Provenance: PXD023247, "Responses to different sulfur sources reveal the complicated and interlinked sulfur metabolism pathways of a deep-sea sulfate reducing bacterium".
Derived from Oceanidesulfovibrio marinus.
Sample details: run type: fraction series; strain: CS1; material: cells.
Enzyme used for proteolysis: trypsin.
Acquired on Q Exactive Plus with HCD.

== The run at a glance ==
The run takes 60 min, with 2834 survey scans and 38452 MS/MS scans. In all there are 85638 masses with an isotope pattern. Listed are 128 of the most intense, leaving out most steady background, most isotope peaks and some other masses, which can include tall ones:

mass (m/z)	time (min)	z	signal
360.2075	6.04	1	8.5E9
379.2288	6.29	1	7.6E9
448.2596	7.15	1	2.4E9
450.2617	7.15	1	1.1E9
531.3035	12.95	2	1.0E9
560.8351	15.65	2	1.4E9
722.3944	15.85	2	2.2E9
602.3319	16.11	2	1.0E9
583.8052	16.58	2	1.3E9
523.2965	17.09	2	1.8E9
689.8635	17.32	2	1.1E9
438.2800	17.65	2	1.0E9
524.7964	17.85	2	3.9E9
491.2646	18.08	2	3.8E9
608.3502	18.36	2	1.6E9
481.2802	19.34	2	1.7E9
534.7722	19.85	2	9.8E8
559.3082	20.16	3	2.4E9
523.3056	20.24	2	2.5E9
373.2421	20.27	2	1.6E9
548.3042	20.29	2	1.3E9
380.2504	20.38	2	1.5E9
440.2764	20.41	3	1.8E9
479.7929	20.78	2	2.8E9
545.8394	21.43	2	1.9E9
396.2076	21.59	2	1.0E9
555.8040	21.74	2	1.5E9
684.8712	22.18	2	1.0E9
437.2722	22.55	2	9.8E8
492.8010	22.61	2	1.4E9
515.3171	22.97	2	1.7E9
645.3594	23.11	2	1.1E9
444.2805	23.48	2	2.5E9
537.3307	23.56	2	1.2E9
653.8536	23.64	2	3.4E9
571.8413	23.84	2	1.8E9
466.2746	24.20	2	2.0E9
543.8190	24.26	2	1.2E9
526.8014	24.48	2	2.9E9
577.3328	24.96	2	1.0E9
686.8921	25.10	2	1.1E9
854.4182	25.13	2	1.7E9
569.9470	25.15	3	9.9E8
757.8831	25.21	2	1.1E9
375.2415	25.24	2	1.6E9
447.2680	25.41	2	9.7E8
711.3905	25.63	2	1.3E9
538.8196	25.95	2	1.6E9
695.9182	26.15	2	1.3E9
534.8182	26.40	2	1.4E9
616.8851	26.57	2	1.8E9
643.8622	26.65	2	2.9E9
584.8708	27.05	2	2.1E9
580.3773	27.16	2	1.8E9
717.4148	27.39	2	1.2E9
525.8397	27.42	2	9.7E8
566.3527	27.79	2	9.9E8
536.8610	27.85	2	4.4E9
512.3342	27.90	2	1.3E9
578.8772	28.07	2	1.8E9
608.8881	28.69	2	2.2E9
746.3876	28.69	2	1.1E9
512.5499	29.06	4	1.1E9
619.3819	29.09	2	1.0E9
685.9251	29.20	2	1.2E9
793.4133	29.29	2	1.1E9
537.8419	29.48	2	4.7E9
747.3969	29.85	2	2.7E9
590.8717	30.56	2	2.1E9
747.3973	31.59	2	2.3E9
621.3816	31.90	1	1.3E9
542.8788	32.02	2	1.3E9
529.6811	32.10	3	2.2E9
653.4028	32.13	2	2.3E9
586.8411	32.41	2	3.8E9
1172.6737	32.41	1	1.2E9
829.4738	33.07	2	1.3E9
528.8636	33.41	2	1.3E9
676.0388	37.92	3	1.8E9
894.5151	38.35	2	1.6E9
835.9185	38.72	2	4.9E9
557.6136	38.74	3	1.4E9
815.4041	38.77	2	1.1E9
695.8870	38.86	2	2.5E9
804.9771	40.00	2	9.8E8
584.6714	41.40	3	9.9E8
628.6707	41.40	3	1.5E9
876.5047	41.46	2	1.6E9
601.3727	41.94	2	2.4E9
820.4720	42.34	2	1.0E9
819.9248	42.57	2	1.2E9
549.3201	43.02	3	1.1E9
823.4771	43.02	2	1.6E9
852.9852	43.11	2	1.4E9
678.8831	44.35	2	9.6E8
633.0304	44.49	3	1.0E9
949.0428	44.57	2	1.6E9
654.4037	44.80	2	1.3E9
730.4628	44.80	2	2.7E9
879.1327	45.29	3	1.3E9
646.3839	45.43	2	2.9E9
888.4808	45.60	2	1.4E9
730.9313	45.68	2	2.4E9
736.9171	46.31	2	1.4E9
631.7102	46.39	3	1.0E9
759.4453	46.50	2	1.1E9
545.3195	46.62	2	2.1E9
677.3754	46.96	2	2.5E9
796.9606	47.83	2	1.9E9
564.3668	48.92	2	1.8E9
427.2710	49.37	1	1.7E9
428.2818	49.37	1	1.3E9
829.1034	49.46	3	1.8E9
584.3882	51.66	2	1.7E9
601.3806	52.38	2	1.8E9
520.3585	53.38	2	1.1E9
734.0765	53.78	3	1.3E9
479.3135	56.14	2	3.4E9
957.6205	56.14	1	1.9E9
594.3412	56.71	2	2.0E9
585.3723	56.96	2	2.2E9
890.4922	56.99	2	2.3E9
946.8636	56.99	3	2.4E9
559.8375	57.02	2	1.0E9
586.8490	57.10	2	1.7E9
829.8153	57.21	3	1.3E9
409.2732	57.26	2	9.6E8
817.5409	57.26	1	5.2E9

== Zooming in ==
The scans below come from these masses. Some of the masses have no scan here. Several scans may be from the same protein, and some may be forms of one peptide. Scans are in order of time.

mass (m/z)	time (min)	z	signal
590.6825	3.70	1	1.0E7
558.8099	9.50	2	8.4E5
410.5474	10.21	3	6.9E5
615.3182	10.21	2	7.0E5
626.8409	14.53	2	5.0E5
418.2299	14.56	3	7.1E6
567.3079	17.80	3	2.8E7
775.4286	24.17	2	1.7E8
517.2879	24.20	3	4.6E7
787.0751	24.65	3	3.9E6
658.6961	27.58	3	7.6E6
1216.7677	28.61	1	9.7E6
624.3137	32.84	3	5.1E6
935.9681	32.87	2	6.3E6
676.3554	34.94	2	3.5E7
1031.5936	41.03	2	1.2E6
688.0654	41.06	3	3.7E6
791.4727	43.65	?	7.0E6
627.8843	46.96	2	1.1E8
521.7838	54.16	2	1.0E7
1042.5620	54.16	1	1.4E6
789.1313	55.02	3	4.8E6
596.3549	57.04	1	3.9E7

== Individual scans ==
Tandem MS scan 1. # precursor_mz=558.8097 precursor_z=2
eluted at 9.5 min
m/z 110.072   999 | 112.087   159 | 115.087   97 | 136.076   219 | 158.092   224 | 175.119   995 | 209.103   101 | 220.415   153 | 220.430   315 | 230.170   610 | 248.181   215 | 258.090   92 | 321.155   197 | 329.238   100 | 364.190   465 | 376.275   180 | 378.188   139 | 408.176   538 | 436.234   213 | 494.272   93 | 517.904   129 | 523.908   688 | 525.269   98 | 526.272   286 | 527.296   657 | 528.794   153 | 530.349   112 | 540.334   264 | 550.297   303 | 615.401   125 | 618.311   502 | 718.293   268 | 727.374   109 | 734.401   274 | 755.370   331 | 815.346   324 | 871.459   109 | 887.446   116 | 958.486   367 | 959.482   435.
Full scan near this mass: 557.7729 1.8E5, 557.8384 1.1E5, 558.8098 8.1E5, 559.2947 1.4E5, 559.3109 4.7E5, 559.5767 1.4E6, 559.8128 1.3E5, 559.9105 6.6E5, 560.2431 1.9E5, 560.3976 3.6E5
Identified fragments:
175.119 → y(1) +R
734.401 → b(6)
871.459 → b(7) +H
436.234 → b(7)++
158.092 → y(1)-NH3
550.297 → prec-NH3++
110.072 → imm. H
112.087 → imm. R-NH3
230.170 → intact tag
Interpretation: [+229.1629]-GAFTGAHAR
ID confidence: 45%
Protein: PEP-CTERM-box response regulator transcription factor (prsR, A0A6P1ZAB5), if the peptide is right

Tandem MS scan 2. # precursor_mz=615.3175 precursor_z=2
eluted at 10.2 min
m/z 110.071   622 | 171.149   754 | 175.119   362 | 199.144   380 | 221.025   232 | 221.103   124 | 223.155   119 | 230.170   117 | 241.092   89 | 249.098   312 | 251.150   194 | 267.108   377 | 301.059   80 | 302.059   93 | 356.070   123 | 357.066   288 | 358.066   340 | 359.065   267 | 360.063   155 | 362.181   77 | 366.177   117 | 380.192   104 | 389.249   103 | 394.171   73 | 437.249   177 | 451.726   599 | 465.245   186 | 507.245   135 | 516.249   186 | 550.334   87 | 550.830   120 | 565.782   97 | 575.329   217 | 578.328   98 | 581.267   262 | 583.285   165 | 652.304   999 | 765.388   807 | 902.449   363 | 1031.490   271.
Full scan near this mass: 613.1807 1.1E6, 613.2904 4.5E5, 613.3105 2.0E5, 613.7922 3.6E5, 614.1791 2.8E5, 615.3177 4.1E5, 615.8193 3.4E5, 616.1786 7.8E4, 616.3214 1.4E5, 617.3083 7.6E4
Identified fragments:
175.119 → y(1) +R
581.267 → y(4) +ENY
652.304 → y(5) +A
765.388 → y(6) +L
902.449 → y(7) +H
451.726 → y(7)++
1031.490 → y(8) +E
516.249 → y(8)++
565.782 → y(9)++ +V
199.144 → b(2) +VV
465.245 → b(4) +EH
578.328 → b(5) +L
507.245 → y(8)-H2O++
171.149 → a(2)
437.249 → a(4)
550.334 → a(5)
223.155 → int(HL-CO)
249.098 → int(EH-H2O)
251.150 → int(HL)
267.108 → int(EH)
362.181 → int(EHL-H2O)
366.177 → int(VEH)
380.192 → int(EHL)
110.071 → imm. H
Interpretation: VVEHLAENYR
ID confidence: 99%
Protein: Threonine synthase (thrC, A0A6P1ZHD2)

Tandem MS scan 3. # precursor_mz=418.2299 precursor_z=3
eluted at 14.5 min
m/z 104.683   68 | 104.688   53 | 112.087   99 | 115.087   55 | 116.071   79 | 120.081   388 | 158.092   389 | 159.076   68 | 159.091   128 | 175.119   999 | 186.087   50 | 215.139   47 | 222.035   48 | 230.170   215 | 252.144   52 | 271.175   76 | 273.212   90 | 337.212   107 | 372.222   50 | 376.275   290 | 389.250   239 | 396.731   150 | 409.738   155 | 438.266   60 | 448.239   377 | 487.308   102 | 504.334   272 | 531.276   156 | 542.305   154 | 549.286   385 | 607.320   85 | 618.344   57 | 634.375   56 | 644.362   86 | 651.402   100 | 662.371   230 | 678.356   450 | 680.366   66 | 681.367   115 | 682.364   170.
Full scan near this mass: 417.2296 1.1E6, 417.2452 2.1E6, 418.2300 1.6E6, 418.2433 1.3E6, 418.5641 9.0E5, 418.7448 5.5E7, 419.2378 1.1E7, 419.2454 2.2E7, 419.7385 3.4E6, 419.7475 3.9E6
Identified fragments:
175.119 → y(1) +R
542.305 → y(5)
438.266 → b(2) +[+229.1629]-AH
158.092 → y(1)-NH3
531.276 → b(8)-NH3++
273.212 → a(1)
112.087 → imm. R-NH3
159.091 → imm. W
230.170 → intact tag
Interpretation: [+229.1629]-AHSWPGNVR
ID confidence: 90%
Protein: PEP-CTERM-box response regulator transcription factor (prsR, A0A6P1ZAB5)

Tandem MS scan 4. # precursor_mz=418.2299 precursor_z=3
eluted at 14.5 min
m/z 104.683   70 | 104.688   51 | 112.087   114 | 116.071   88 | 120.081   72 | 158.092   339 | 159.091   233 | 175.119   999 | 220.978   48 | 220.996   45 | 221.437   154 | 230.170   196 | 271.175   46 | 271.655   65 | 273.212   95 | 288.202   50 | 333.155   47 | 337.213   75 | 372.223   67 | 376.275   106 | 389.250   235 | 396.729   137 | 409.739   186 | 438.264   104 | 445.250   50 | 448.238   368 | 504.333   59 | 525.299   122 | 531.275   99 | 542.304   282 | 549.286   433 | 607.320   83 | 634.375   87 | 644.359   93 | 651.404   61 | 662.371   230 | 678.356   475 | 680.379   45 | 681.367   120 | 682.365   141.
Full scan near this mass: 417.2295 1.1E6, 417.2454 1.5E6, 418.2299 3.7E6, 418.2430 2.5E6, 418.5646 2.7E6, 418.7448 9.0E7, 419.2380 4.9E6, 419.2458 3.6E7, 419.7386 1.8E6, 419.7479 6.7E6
The same precursor as scan 3 and at about the same time. Shared peaks include scan 3's b(2), y(1) and y(5).
Identified fragments:
175.119 → y(1) +R
445.250 → y(4) +GNV
542.304 → y(5) +P
271.655 → y(5)++
438.264 → b(2) +[+229.1629]-AH
525.299 → b(3) +S
158.092 → y(1)-NH3
531.275 → b(8)-NH3++
273.212 → a(1)
112.087 → imm. R-NH3
159.091 → imm. W
230.170 → intact tag
Interpretation: [+229.1629]-AHSWPGNVR
ID confidence: 99%
Protein: PEP-CTERM-box response regulator transcription factor (prsR, A0A6P1ZAB5)

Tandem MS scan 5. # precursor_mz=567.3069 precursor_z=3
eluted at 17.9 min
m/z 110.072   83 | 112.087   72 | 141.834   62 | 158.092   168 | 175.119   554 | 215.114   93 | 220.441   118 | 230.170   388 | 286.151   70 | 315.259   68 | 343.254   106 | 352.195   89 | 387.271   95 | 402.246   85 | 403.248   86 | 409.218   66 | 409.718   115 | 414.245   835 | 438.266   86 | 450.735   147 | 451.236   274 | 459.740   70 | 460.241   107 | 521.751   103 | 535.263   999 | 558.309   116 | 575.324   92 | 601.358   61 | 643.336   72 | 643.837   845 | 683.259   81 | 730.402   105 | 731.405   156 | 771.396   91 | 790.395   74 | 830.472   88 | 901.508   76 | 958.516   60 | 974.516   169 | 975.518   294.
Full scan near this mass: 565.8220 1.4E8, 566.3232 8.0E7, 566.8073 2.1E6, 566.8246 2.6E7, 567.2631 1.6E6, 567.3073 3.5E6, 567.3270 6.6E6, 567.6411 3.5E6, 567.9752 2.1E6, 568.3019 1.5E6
Identified fragments:
175.119 → y(1) +R
414.245 → y(4) +PAA
643.837 → b(6)++
158.092 → y(1)-NH3
112.087 → imm. R-NH3
230.170 → intact tag
Interpretation: [+229.1629]-YYEEK[+229.1629]DPAAR
ID confidence: 60%
Protein: Threonine synthase (thrC, A0A6P1ZHD2), if the peptide is right

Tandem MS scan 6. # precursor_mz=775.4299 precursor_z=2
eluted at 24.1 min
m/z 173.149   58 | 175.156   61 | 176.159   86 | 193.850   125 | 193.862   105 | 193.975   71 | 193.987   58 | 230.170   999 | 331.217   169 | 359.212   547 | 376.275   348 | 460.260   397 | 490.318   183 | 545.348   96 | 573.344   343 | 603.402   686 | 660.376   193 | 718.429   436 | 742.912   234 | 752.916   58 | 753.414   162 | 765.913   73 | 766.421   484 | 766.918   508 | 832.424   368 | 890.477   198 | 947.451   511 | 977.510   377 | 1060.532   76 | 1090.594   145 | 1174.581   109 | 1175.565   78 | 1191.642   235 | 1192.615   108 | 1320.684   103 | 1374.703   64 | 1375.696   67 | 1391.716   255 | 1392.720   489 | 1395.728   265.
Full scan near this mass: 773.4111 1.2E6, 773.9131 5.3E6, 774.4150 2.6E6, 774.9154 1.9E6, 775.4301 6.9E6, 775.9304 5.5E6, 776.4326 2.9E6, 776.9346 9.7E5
Identified fragments:
376.275 → y(1) +K[+229.1629]
490.318 → y(2) +N
603.402 → y(3) +L
718.429 → y(4) +D
890.477 → y(6) +GD
977.510 → y(7) +S
1090.594 → y(8) +I
1191.642 → y(9) +T
359.212 → b(1) +[+229.1629]-E
460.260 → b(2) +T
573.344 → b(3) +I
660.376 → b(4) +S
832.424 → b(6) +GD
947.451 → b(7) +D
1060.532 → b(8) +L
1174.581 → b(9) +N
331.217 → a(1)
545.348 → a(3)
766.421 → prec-H2O++
766.918 → prec-NH3++
230.170 → intact tag
Interpretation: [+229.1629]-ETISGDDLNK[+229.1629]
ID confidence: 99%
Protein: ATP-dependent zinc metalloprotease FtsH (ftsH, A0ABX6NET4)

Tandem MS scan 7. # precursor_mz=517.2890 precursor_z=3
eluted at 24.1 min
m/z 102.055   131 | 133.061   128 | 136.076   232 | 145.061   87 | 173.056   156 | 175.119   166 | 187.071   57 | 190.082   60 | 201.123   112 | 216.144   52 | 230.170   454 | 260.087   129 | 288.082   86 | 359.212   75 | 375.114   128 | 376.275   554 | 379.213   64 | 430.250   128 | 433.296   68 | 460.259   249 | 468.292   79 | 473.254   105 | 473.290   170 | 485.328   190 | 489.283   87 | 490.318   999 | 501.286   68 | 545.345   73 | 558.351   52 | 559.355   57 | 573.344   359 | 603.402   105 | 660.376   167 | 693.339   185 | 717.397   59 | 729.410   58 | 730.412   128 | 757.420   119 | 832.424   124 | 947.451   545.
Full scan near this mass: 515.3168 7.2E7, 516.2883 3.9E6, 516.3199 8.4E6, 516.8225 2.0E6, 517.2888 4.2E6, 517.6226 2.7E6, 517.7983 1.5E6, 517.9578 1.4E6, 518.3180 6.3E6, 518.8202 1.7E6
The same neutral mass as scan 6, at another charge and at about the same time. The peaks in common include scan 6's b(2), b(3), b(4), b(6), b(7), y(1), y(2) and y(3).
Identified fragments:
376.275 → y(1) +K[+229.1629]
490.318 → y(2) +N
603.402 → y(3) +L
359.212 → b(1) +[+229.1629]-E
460.259 → b(2) +T
573.344 → b(3) +I
660.376 → b(4) +S
717.397 → b(5) +G
832.424 → b(6) +D
947.451 → b(7) +D
473.290 → y(2)-NH3
545.345 → a(3)
145.061 → int(SG)
173.056 → int(GD)
201.123 → int(IS)
260.087 → int(SGD)
288.082 → int(GDD)
375.114 → int(SGDD)
102.055 → imm. E
230.170 → intact tag
Interpretation: [+229.1629]-ETISGDDLNK[+229.1629]
ID confidence: 99%
Protein: ATP-dependent zinc metalloprotease FtsH (ftsH, A0ABX6NET4)

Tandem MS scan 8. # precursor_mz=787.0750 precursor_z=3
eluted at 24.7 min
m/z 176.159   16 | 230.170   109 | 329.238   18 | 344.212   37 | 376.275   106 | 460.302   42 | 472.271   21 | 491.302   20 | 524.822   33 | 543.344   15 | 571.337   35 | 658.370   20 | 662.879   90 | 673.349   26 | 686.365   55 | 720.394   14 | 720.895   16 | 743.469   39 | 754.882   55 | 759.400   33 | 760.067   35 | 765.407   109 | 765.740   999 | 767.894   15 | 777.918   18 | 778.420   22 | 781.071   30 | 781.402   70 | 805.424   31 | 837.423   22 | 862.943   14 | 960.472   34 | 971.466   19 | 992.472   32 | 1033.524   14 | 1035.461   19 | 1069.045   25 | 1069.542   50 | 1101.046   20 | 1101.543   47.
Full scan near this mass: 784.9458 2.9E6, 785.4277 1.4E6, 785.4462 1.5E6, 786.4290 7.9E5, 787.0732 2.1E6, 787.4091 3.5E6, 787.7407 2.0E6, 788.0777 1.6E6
Identified fragments:
376.275 → y(1) +K[+229.1629]
491.302 → y(2) +D
460.302 → y(4)++ +AK[+229.1629]
524.822 → y(5)++ +E
662.879 → y(7)++ +FE
720.394 → y(8)++ +D
837.423 → y(10)++ +M[+15.9949]S
344.212 → b(1) +[+229.1629]-N
472.271 → b(2) +Q
571.337 → b(3) +V
686.365 → b(4) +D
1035.461 → b(7) +M[+15.9949]SD
992.472 → b(13)++
805.424 → y(10)-CH4SO++
971.466 → b(7)-CH4SO
543.344 → a(3)
658.370 → a(4)
765.740 → prec-CH4SO+++
781.071 → prec-H2O+++
781.402 → prec-NH3+++
230.170 → intact tag
720.895 → y(8)++ M+1
Interpretation: [+229.1629]-NQVDM[+15.9949]SDFEEAK[+229.1629]DK[+229.1629]
ID confidence: 99%
Protein: ATP-dependent zinc metalloprotease FtsH (ftsH, A0ABX6NET4)

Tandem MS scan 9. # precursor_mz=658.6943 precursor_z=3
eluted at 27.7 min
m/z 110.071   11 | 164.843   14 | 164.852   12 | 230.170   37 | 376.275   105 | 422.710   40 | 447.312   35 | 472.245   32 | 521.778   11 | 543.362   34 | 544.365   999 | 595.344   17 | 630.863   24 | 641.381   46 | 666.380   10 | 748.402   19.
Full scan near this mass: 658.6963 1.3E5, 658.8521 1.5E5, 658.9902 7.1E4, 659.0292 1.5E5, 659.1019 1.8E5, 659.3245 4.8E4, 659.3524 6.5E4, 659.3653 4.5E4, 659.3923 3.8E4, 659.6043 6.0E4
Identified fragments:
376.275 → y(1) +K[+229.1629]
748.402 → y(5)
422.710 → b(5)++
472.245 → b(6)++ +V
521.778 → b(7)++ +V
110.071 → imm. H
230.170 → intact tag
Interpretation: [+229.1629]-HYADQVVAIGGEEK[+229.1629]
ID confidence: 90%
Protein: Threonine synthase (thrC, A0A6P1ZHD2)

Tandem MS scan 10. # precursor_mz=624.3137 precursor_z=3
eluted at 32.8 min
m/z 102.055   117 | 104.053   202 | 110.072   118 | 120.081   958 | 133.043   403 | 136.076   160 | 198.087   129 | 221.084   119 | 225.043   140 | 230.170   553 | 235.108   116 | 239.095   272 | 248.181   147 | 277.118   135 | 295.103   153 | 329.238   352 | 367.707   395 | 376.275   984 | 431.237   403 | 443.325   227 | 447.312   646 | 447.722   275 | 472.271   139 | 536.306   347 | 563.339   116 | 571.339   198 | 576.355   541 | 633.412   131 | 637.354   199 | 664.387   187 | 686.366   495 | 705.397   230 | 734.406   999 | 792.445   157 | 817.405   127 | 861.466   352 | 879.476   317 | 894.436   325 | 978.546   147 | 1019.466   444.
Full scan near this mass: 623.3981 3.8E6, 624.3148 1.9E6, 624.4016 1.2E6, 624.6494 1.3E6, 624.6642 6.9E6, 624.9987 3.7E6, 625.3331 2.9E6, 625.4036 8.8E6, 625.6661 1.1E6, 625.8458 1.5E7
Against scan 8, the neutral mass is about 488.28 Da lighter. The peaks in common include scan 8's b(2), b(3), b(4) and y(1).
Identified fragments:
376.275 → y(1) +K[+229.1629]
447.312 → y(2) +A
576.355 → y(3) +E
705.397 → y(4) +E
472.271 → b(2) +[+229.1629]-NQ
571.339 → b(3) +V
686.366 → b(4) +D
817.405 → b(5) +M
1019.466 → b(7) +SD
102.055 → imm. E
104.053 → imm. M
120.081 → imm. F
230.170 → intact tag
Interpretation: [+229.1629]-NQVDMSDFEEAK[+229.1629]
ID confidence: 99%
Protein: ATP-dependent zinc metalloprotease FtsH (ftsH, A0ABX6NET4)
Probable second peptide in the scan: [+229.1629]-VFSTQSVC[+57.0215]PTC[+57.0215]K[+229.1629], charge 3, m/z 624.66; its peaks: y(2) 536.306, b(3) 563.339, y(3) 637.354, b(4) 664.387, y(4) 734.406, b(5) 792.445, b(6) 879.476, y(5) 894.436, b(7) 978.546

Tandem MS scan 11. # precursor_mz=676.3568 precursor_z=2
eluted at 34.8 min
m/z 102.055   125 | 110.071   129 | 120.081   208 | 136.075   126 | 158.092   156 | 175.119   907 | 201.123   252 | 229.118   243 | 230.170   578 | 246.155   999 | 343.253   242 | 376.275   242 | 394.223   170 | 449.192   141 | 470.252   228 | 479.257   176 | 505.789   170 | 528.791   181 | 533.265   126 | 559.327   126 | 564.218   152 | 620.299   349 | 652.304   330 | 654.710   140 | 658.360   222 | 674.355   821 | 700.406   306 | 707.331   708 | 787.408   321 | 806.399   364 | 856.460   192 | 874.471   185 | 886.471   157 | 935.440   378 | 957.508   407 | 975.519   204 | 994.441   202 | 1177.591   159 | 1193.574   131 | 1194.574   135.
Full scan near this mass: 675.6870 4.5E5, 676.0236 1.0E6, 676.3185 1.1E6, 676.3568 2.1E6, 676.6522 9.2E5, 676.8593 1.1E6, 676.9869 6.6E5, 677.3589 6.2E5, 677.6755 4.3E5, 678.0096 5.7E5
Identified fragments:
175.119 → y(1) +R
652.304 → y(5)
343.253 → b(1) +[+229.1629]-L
700.406 → b(4) +LED
1177.591 → b(8)
158.092 → y(1)-NH3
102.055 → imm. E
120.081 → imm. F
230.170 → intact tag
Interpretation: [+229.1629]-LLEDTNFDR
ID confidence: 45%
Protein: Threonine synthase (thrC, A0A6P1ZHD2), if the peptide is right

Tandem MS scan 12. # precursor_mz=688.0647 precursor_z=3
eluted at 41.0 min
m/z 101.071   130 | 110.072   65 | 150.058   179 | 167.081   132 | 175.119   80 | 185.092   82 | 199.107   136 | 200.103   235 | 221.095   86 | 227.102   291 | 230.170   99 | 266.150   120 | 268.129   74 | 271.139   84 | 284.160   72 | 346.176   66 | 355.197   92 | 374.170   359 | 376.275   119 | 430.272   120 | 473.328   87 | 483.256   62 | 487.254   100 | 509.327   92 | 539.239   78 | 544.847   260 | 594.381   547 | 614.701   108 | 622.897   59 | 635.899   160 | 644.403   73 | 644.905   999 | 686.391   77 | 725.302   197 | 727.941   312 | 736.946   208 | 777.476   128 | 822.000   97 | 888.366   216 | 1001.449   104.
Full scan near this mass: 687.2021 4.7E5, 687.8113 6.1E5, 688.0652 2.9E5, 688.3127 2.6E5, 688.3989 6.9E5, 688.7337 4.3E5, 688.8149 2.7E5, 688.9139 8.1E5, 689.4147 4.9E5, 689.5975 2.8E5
Identified fragments:
150.058 → y(1) +M
221.095 → y(2) +A
509.327 → b(5)++
544.847 → b(6)++ +A
594.381 → b(7)++ +V
644.905 → b(8)++ +T
736.946 → b(10)++ +PS
822.000 → b(12)++ +VA
635.899 → b(8)-H2O++
727.941 → b(10)-H2O++
777.476 → b(11)-H2O++
167.081 → int(PS-H2O)
185.092 → int(PS)
199.107 → int(TP)
200.103 → int(AQ)
266.150 → int(PSV-H2O)
271.139 → int(AQA)
284.160 → int(PSV)
355.197 → int(PSVA)
483.256 → int(PSVAQ)
101.071 → imm. Q
230.170 → intact tag
Interpretation: [+229.1629]-K[+229.1629]YAPVAVTPSVAQAAM
ID confidence: 99%
Protein: Threonine synthase (thrC, A0A6P1ZHD2)

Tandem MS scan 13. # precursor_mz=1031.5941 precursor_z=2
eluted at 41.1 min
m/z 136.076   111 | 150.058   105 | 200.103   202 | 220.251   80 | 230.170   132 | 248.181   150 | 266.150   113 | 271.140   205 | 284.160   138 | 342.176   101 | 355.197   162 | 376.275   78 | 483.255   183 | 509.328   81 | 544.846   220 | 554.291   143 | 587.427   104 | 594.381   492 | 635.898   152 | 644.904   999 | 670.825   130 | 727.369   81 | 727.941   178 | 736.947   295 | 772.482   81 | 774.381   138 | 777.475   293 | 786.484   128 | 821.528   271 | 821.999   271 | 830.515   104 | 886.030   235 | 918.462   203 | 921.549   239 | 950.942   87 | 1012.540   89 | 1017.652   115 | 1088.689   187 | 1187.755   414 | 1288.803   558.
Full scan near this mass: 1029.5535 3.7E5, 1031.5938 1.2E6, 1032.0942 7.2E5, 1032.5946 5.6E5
The same neutral mass as scan 12, at another charge and at about the same time. Shared peaks include that scan's b(8)++, b(10)++, b(12)++ and y(1).
Identified fragments:
150.058 → y(1) +M
774.381 → y(8)
587.427 → b(1) +[+229.1629]-K[+229.1629]
821.528 → b(3) +YA
1017.652 → b(5) +PV
1088.689 → b(6) +A
1187.755 → b(7) +V
1288.803 → b(8) +T
644.904 → b(8)++
736.947 → b(10)++ +PS
786.484 → b(11)++ +V
821.999 → b(12)++ +A
886.030 → b(13)++ +Q
921.549 → b(14)++ +A
635.898 → b(8)-H2O++
727.941 → b(10)-H2O++
777.475 → b(11)-H2O++
200.103 → int(AQ)
266.150 → int(PSV-H2O)
271.140 → int(AQA)
284.160 → int(PSV)
342.176 → int(AQAA)
355.197 → int(PSVA)
483.255 → int(PSVAQ)
554.291 → int(PSVAQA)
136.076 → imm. Y
230.170 → intact tag
Interpretation: [+229.1629]-K[+229.1629]YAPVAVTPSVAQAAM
ID confidence: 99%
Protein: Threonine synthase (thrC, A0A6P1ZHD2)

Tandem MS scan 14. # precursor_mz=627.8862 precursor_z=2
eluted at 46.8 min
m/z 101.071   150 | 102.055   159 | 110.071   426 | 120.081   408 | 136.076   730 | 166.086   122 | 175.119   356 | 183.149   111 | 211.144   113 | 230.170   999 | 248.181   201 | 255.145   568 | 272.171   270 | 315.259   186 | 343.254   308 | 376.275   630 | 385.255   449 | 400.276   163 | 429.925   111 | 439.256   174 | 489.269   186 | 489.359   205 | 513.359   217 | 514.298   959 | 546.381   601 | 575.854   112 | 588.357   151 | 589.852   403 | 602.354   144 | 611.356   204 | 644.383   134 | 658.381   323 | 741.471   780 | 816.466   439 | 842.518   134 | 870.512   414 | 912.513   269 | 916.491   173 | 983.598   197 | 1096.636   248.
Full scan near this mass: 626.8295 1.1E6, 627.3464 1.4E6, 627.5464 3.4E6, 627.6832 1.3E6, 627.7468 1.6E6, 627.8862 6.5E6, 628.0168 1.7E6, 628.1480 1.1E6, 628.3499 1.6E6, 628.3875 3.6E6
Identified fragments:
175.119 → y(1) +R
272.171 → y(2) +P
385.255 → y(3) +L
514.298 → y(4) +E
912.513 → y(8)
343.254 → b(1) +[+229.1629]-L
400.276 → b(2) +G
513.359 → b(3) +I
741.471 → b(5) +ID
870.512 → b(6) +E
983.598 → b(7) +L
255.145 → y(2)-NH3
315.259 → a(1)
842.518 → a(6)
102.055 → imm. E
230.170 → intact tag
Interpretation: [+229.1629]-LGIIDELPR
ID confidence: 99%
Protein: Threonine synthase (thrC, A0A6P1ZHD2)

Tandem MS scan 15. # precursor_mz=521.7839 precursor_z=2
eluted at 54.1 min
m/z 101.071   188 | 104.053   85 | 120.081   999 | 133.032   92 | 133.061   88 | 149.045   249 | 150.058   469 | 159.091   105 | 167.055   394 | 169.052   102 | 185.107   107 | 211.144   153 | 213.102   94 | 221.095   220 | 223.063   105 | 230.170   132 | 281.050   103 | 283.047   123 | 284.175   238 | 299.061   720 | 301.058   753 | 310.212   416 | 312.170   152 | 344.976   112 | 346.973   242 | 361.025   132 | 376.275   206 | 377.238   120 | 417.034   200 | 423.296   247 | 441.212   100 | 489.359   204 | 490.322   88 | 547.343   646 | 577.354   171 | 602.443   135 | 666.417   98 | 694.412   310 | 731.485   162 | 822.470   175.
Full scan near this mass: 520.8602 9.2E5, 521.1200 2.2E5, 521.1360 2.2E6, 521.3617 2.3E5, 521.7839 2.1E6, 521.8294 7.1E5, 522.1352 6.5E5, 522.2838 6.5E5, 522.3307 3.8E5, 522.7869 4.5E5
Identified fragments:
150.058 → y(1) +M
221.095 → y(2) +A
377.238 → b(1) +[+229.1629]-F
490.322 → b(2) +I
547.343 → b(3) +G
694.412 → b(4) +F
822.470 → b(5) +Q
666.417 → a(4)
101.071 → imm. Q
104.053 → imm. M
120.081 → imm. F
230.170 → intact tag
Interpretation: [+229.1629]-FIGFQAM
ID confidence: 99%
Protein: Threonine synthase (thrC, A0A6P1ZHD2)

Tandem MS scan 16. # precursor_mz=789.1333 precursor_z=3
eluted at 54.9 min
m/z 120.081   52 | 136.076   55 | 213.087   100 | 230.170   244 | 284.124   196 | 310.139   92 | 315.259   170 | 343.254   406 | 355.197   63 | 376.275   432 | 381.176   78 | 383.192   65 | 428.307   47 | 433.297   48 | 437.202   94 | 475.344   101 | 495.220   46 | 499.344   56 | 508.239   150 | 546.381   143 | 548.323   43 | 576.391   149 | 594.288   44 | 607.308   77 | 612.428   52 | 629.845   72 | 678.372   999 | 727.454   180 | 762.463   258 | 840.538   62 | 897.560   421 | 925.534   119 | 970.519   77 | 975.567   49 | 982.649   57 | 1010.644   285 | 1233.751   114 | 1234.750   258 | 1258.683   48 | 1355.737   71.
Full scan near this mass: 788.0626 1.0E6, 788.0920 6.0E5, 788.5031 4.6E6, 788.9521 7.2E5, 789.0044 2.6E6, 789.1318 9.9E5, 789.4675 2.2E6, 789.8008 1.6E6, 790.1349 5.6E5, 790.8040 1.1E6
Identified fragments:
376.275 → y(1) +K[+229.1629]
546.381 → y(3) +GL
762.463 → y(5) +SE
975.567 → y(8) +GGV
1258.683 → y(11) +PDA
629.845 → y(11)++
1355.737 → y(12) +P
678.372 → y(12)++
428.307 → b(2) +[+229.1629]-VV
499.344 → b(3) +A
612.428 → b(4) +L
727.454 → b(5) +D
840.538 → b(6) +L
897.560 → b(7) +G
1010.644 → b(8) +L
982.649 → a(8)
213.087 → int(PD)
284.124 → int(PDA)
310.139 → int(PPD)
381.176 → int(PPDA)
495.220 → int(PPDAGG)
230.170 → intact tag
Interpretation: [+229.1629]-VVALDLGLPPDAGGVSEGLK[+229.1629]
ID confidence: 99%
Protein: PEP-CTERM-box response regulator transcription factor (prsR, A0A6P1ZAB5)

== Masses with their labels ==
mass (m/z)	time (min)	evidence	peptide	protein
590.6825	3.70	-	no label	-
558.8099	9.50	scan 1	[+229.1629]-GAFTGAHAR (only a guess)	prsR, if the peptide is right
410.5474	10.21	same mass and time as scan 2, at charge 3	VVEHLAENYR	thrC
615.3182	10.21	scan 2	VVEHLAENYR	thrC
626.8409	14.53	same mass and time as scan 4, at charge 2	[+229.1629]-AHSWPGNVR	prsR
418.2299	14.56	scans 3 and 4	[+229.1629]-AHSWPGNVR	prsR
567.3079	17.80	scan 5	[+229.1629]-YYEEK[+229.1629]DPAAR (uncertain)	thrC, if the peptide is right
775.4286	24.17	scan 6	[+229.1629]-ETISGDDLNK[+229.1629]	ftsH
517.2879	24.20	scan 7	[+229.1629]-ETISGDDLNK[+229.1629]	ftsH
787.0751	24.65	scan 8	[+229.1629]-NQVDM[+15.9949]SDFEEAK[+229.1629]DK[+229.1629]	ftsH
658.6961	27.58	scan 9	[+229.1629]-HYADQVVAIGGEEK[+229.1629]	thrC
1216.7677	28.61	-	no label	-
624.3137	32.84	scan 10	[+229.1629]-NQVDMSDFEEAK[+229.1629]	ftsH
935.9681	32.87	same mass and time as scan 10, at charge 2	[+229.1629]-NQVDMSDFEEAK[+229.1629]	ftsH
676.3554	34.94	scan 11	[+229.1629]-LLEDTNFDR (only a guess)	thrC, if the peptide is right
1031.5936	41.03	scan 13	[+229.1629]-K[+229.1629]YAPVAVTPSVAQAAM	thrC
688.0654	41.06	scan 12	[+229.1629]-K[+229.1629]YAPVAVTPSVAQAAM	thrC
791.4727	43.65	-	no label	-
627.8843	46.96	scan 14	[+229.1629]-LGIIDELPR	thrC
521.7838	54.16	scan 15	[+229.1629]-FIGFQAM	thrC
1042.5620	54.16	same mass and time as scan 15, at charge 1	[+229.1629]-FIGFQAM	thrC
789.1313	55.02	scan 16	[+229.1629]-VVALDLGLPPDAGGVSEGLK[+229.1629]	prsR
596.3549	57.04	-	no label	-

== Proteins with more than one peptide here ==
- Scans 2, 9, 12, 13, 14 and 15: 5 peptides of Threonine synthase (thrC, A0A6P1ZHD2). These scans cover residues 206-215, 273-281, 306-321, 333-346 and 408-414 of its 471 residues. Scans 5 and 11 may belong here too.
- Scans 3, 4 and 16: 2 peptides of PEP-CTERM-box response regulator transcription factor (prsR, A0A6P1ZAB5). These scans cover residues 52-71 and 360-368 of its 458 residues. Scan 1 may belong here too.
- Scans 6, 7, 8 and 10: 3 peptides of ATP-dependent zinc metalloprotease FtsH (ftsH, A0ABX6NET4). These scans cover residues 379-392 and 580-589 of its 668 residues.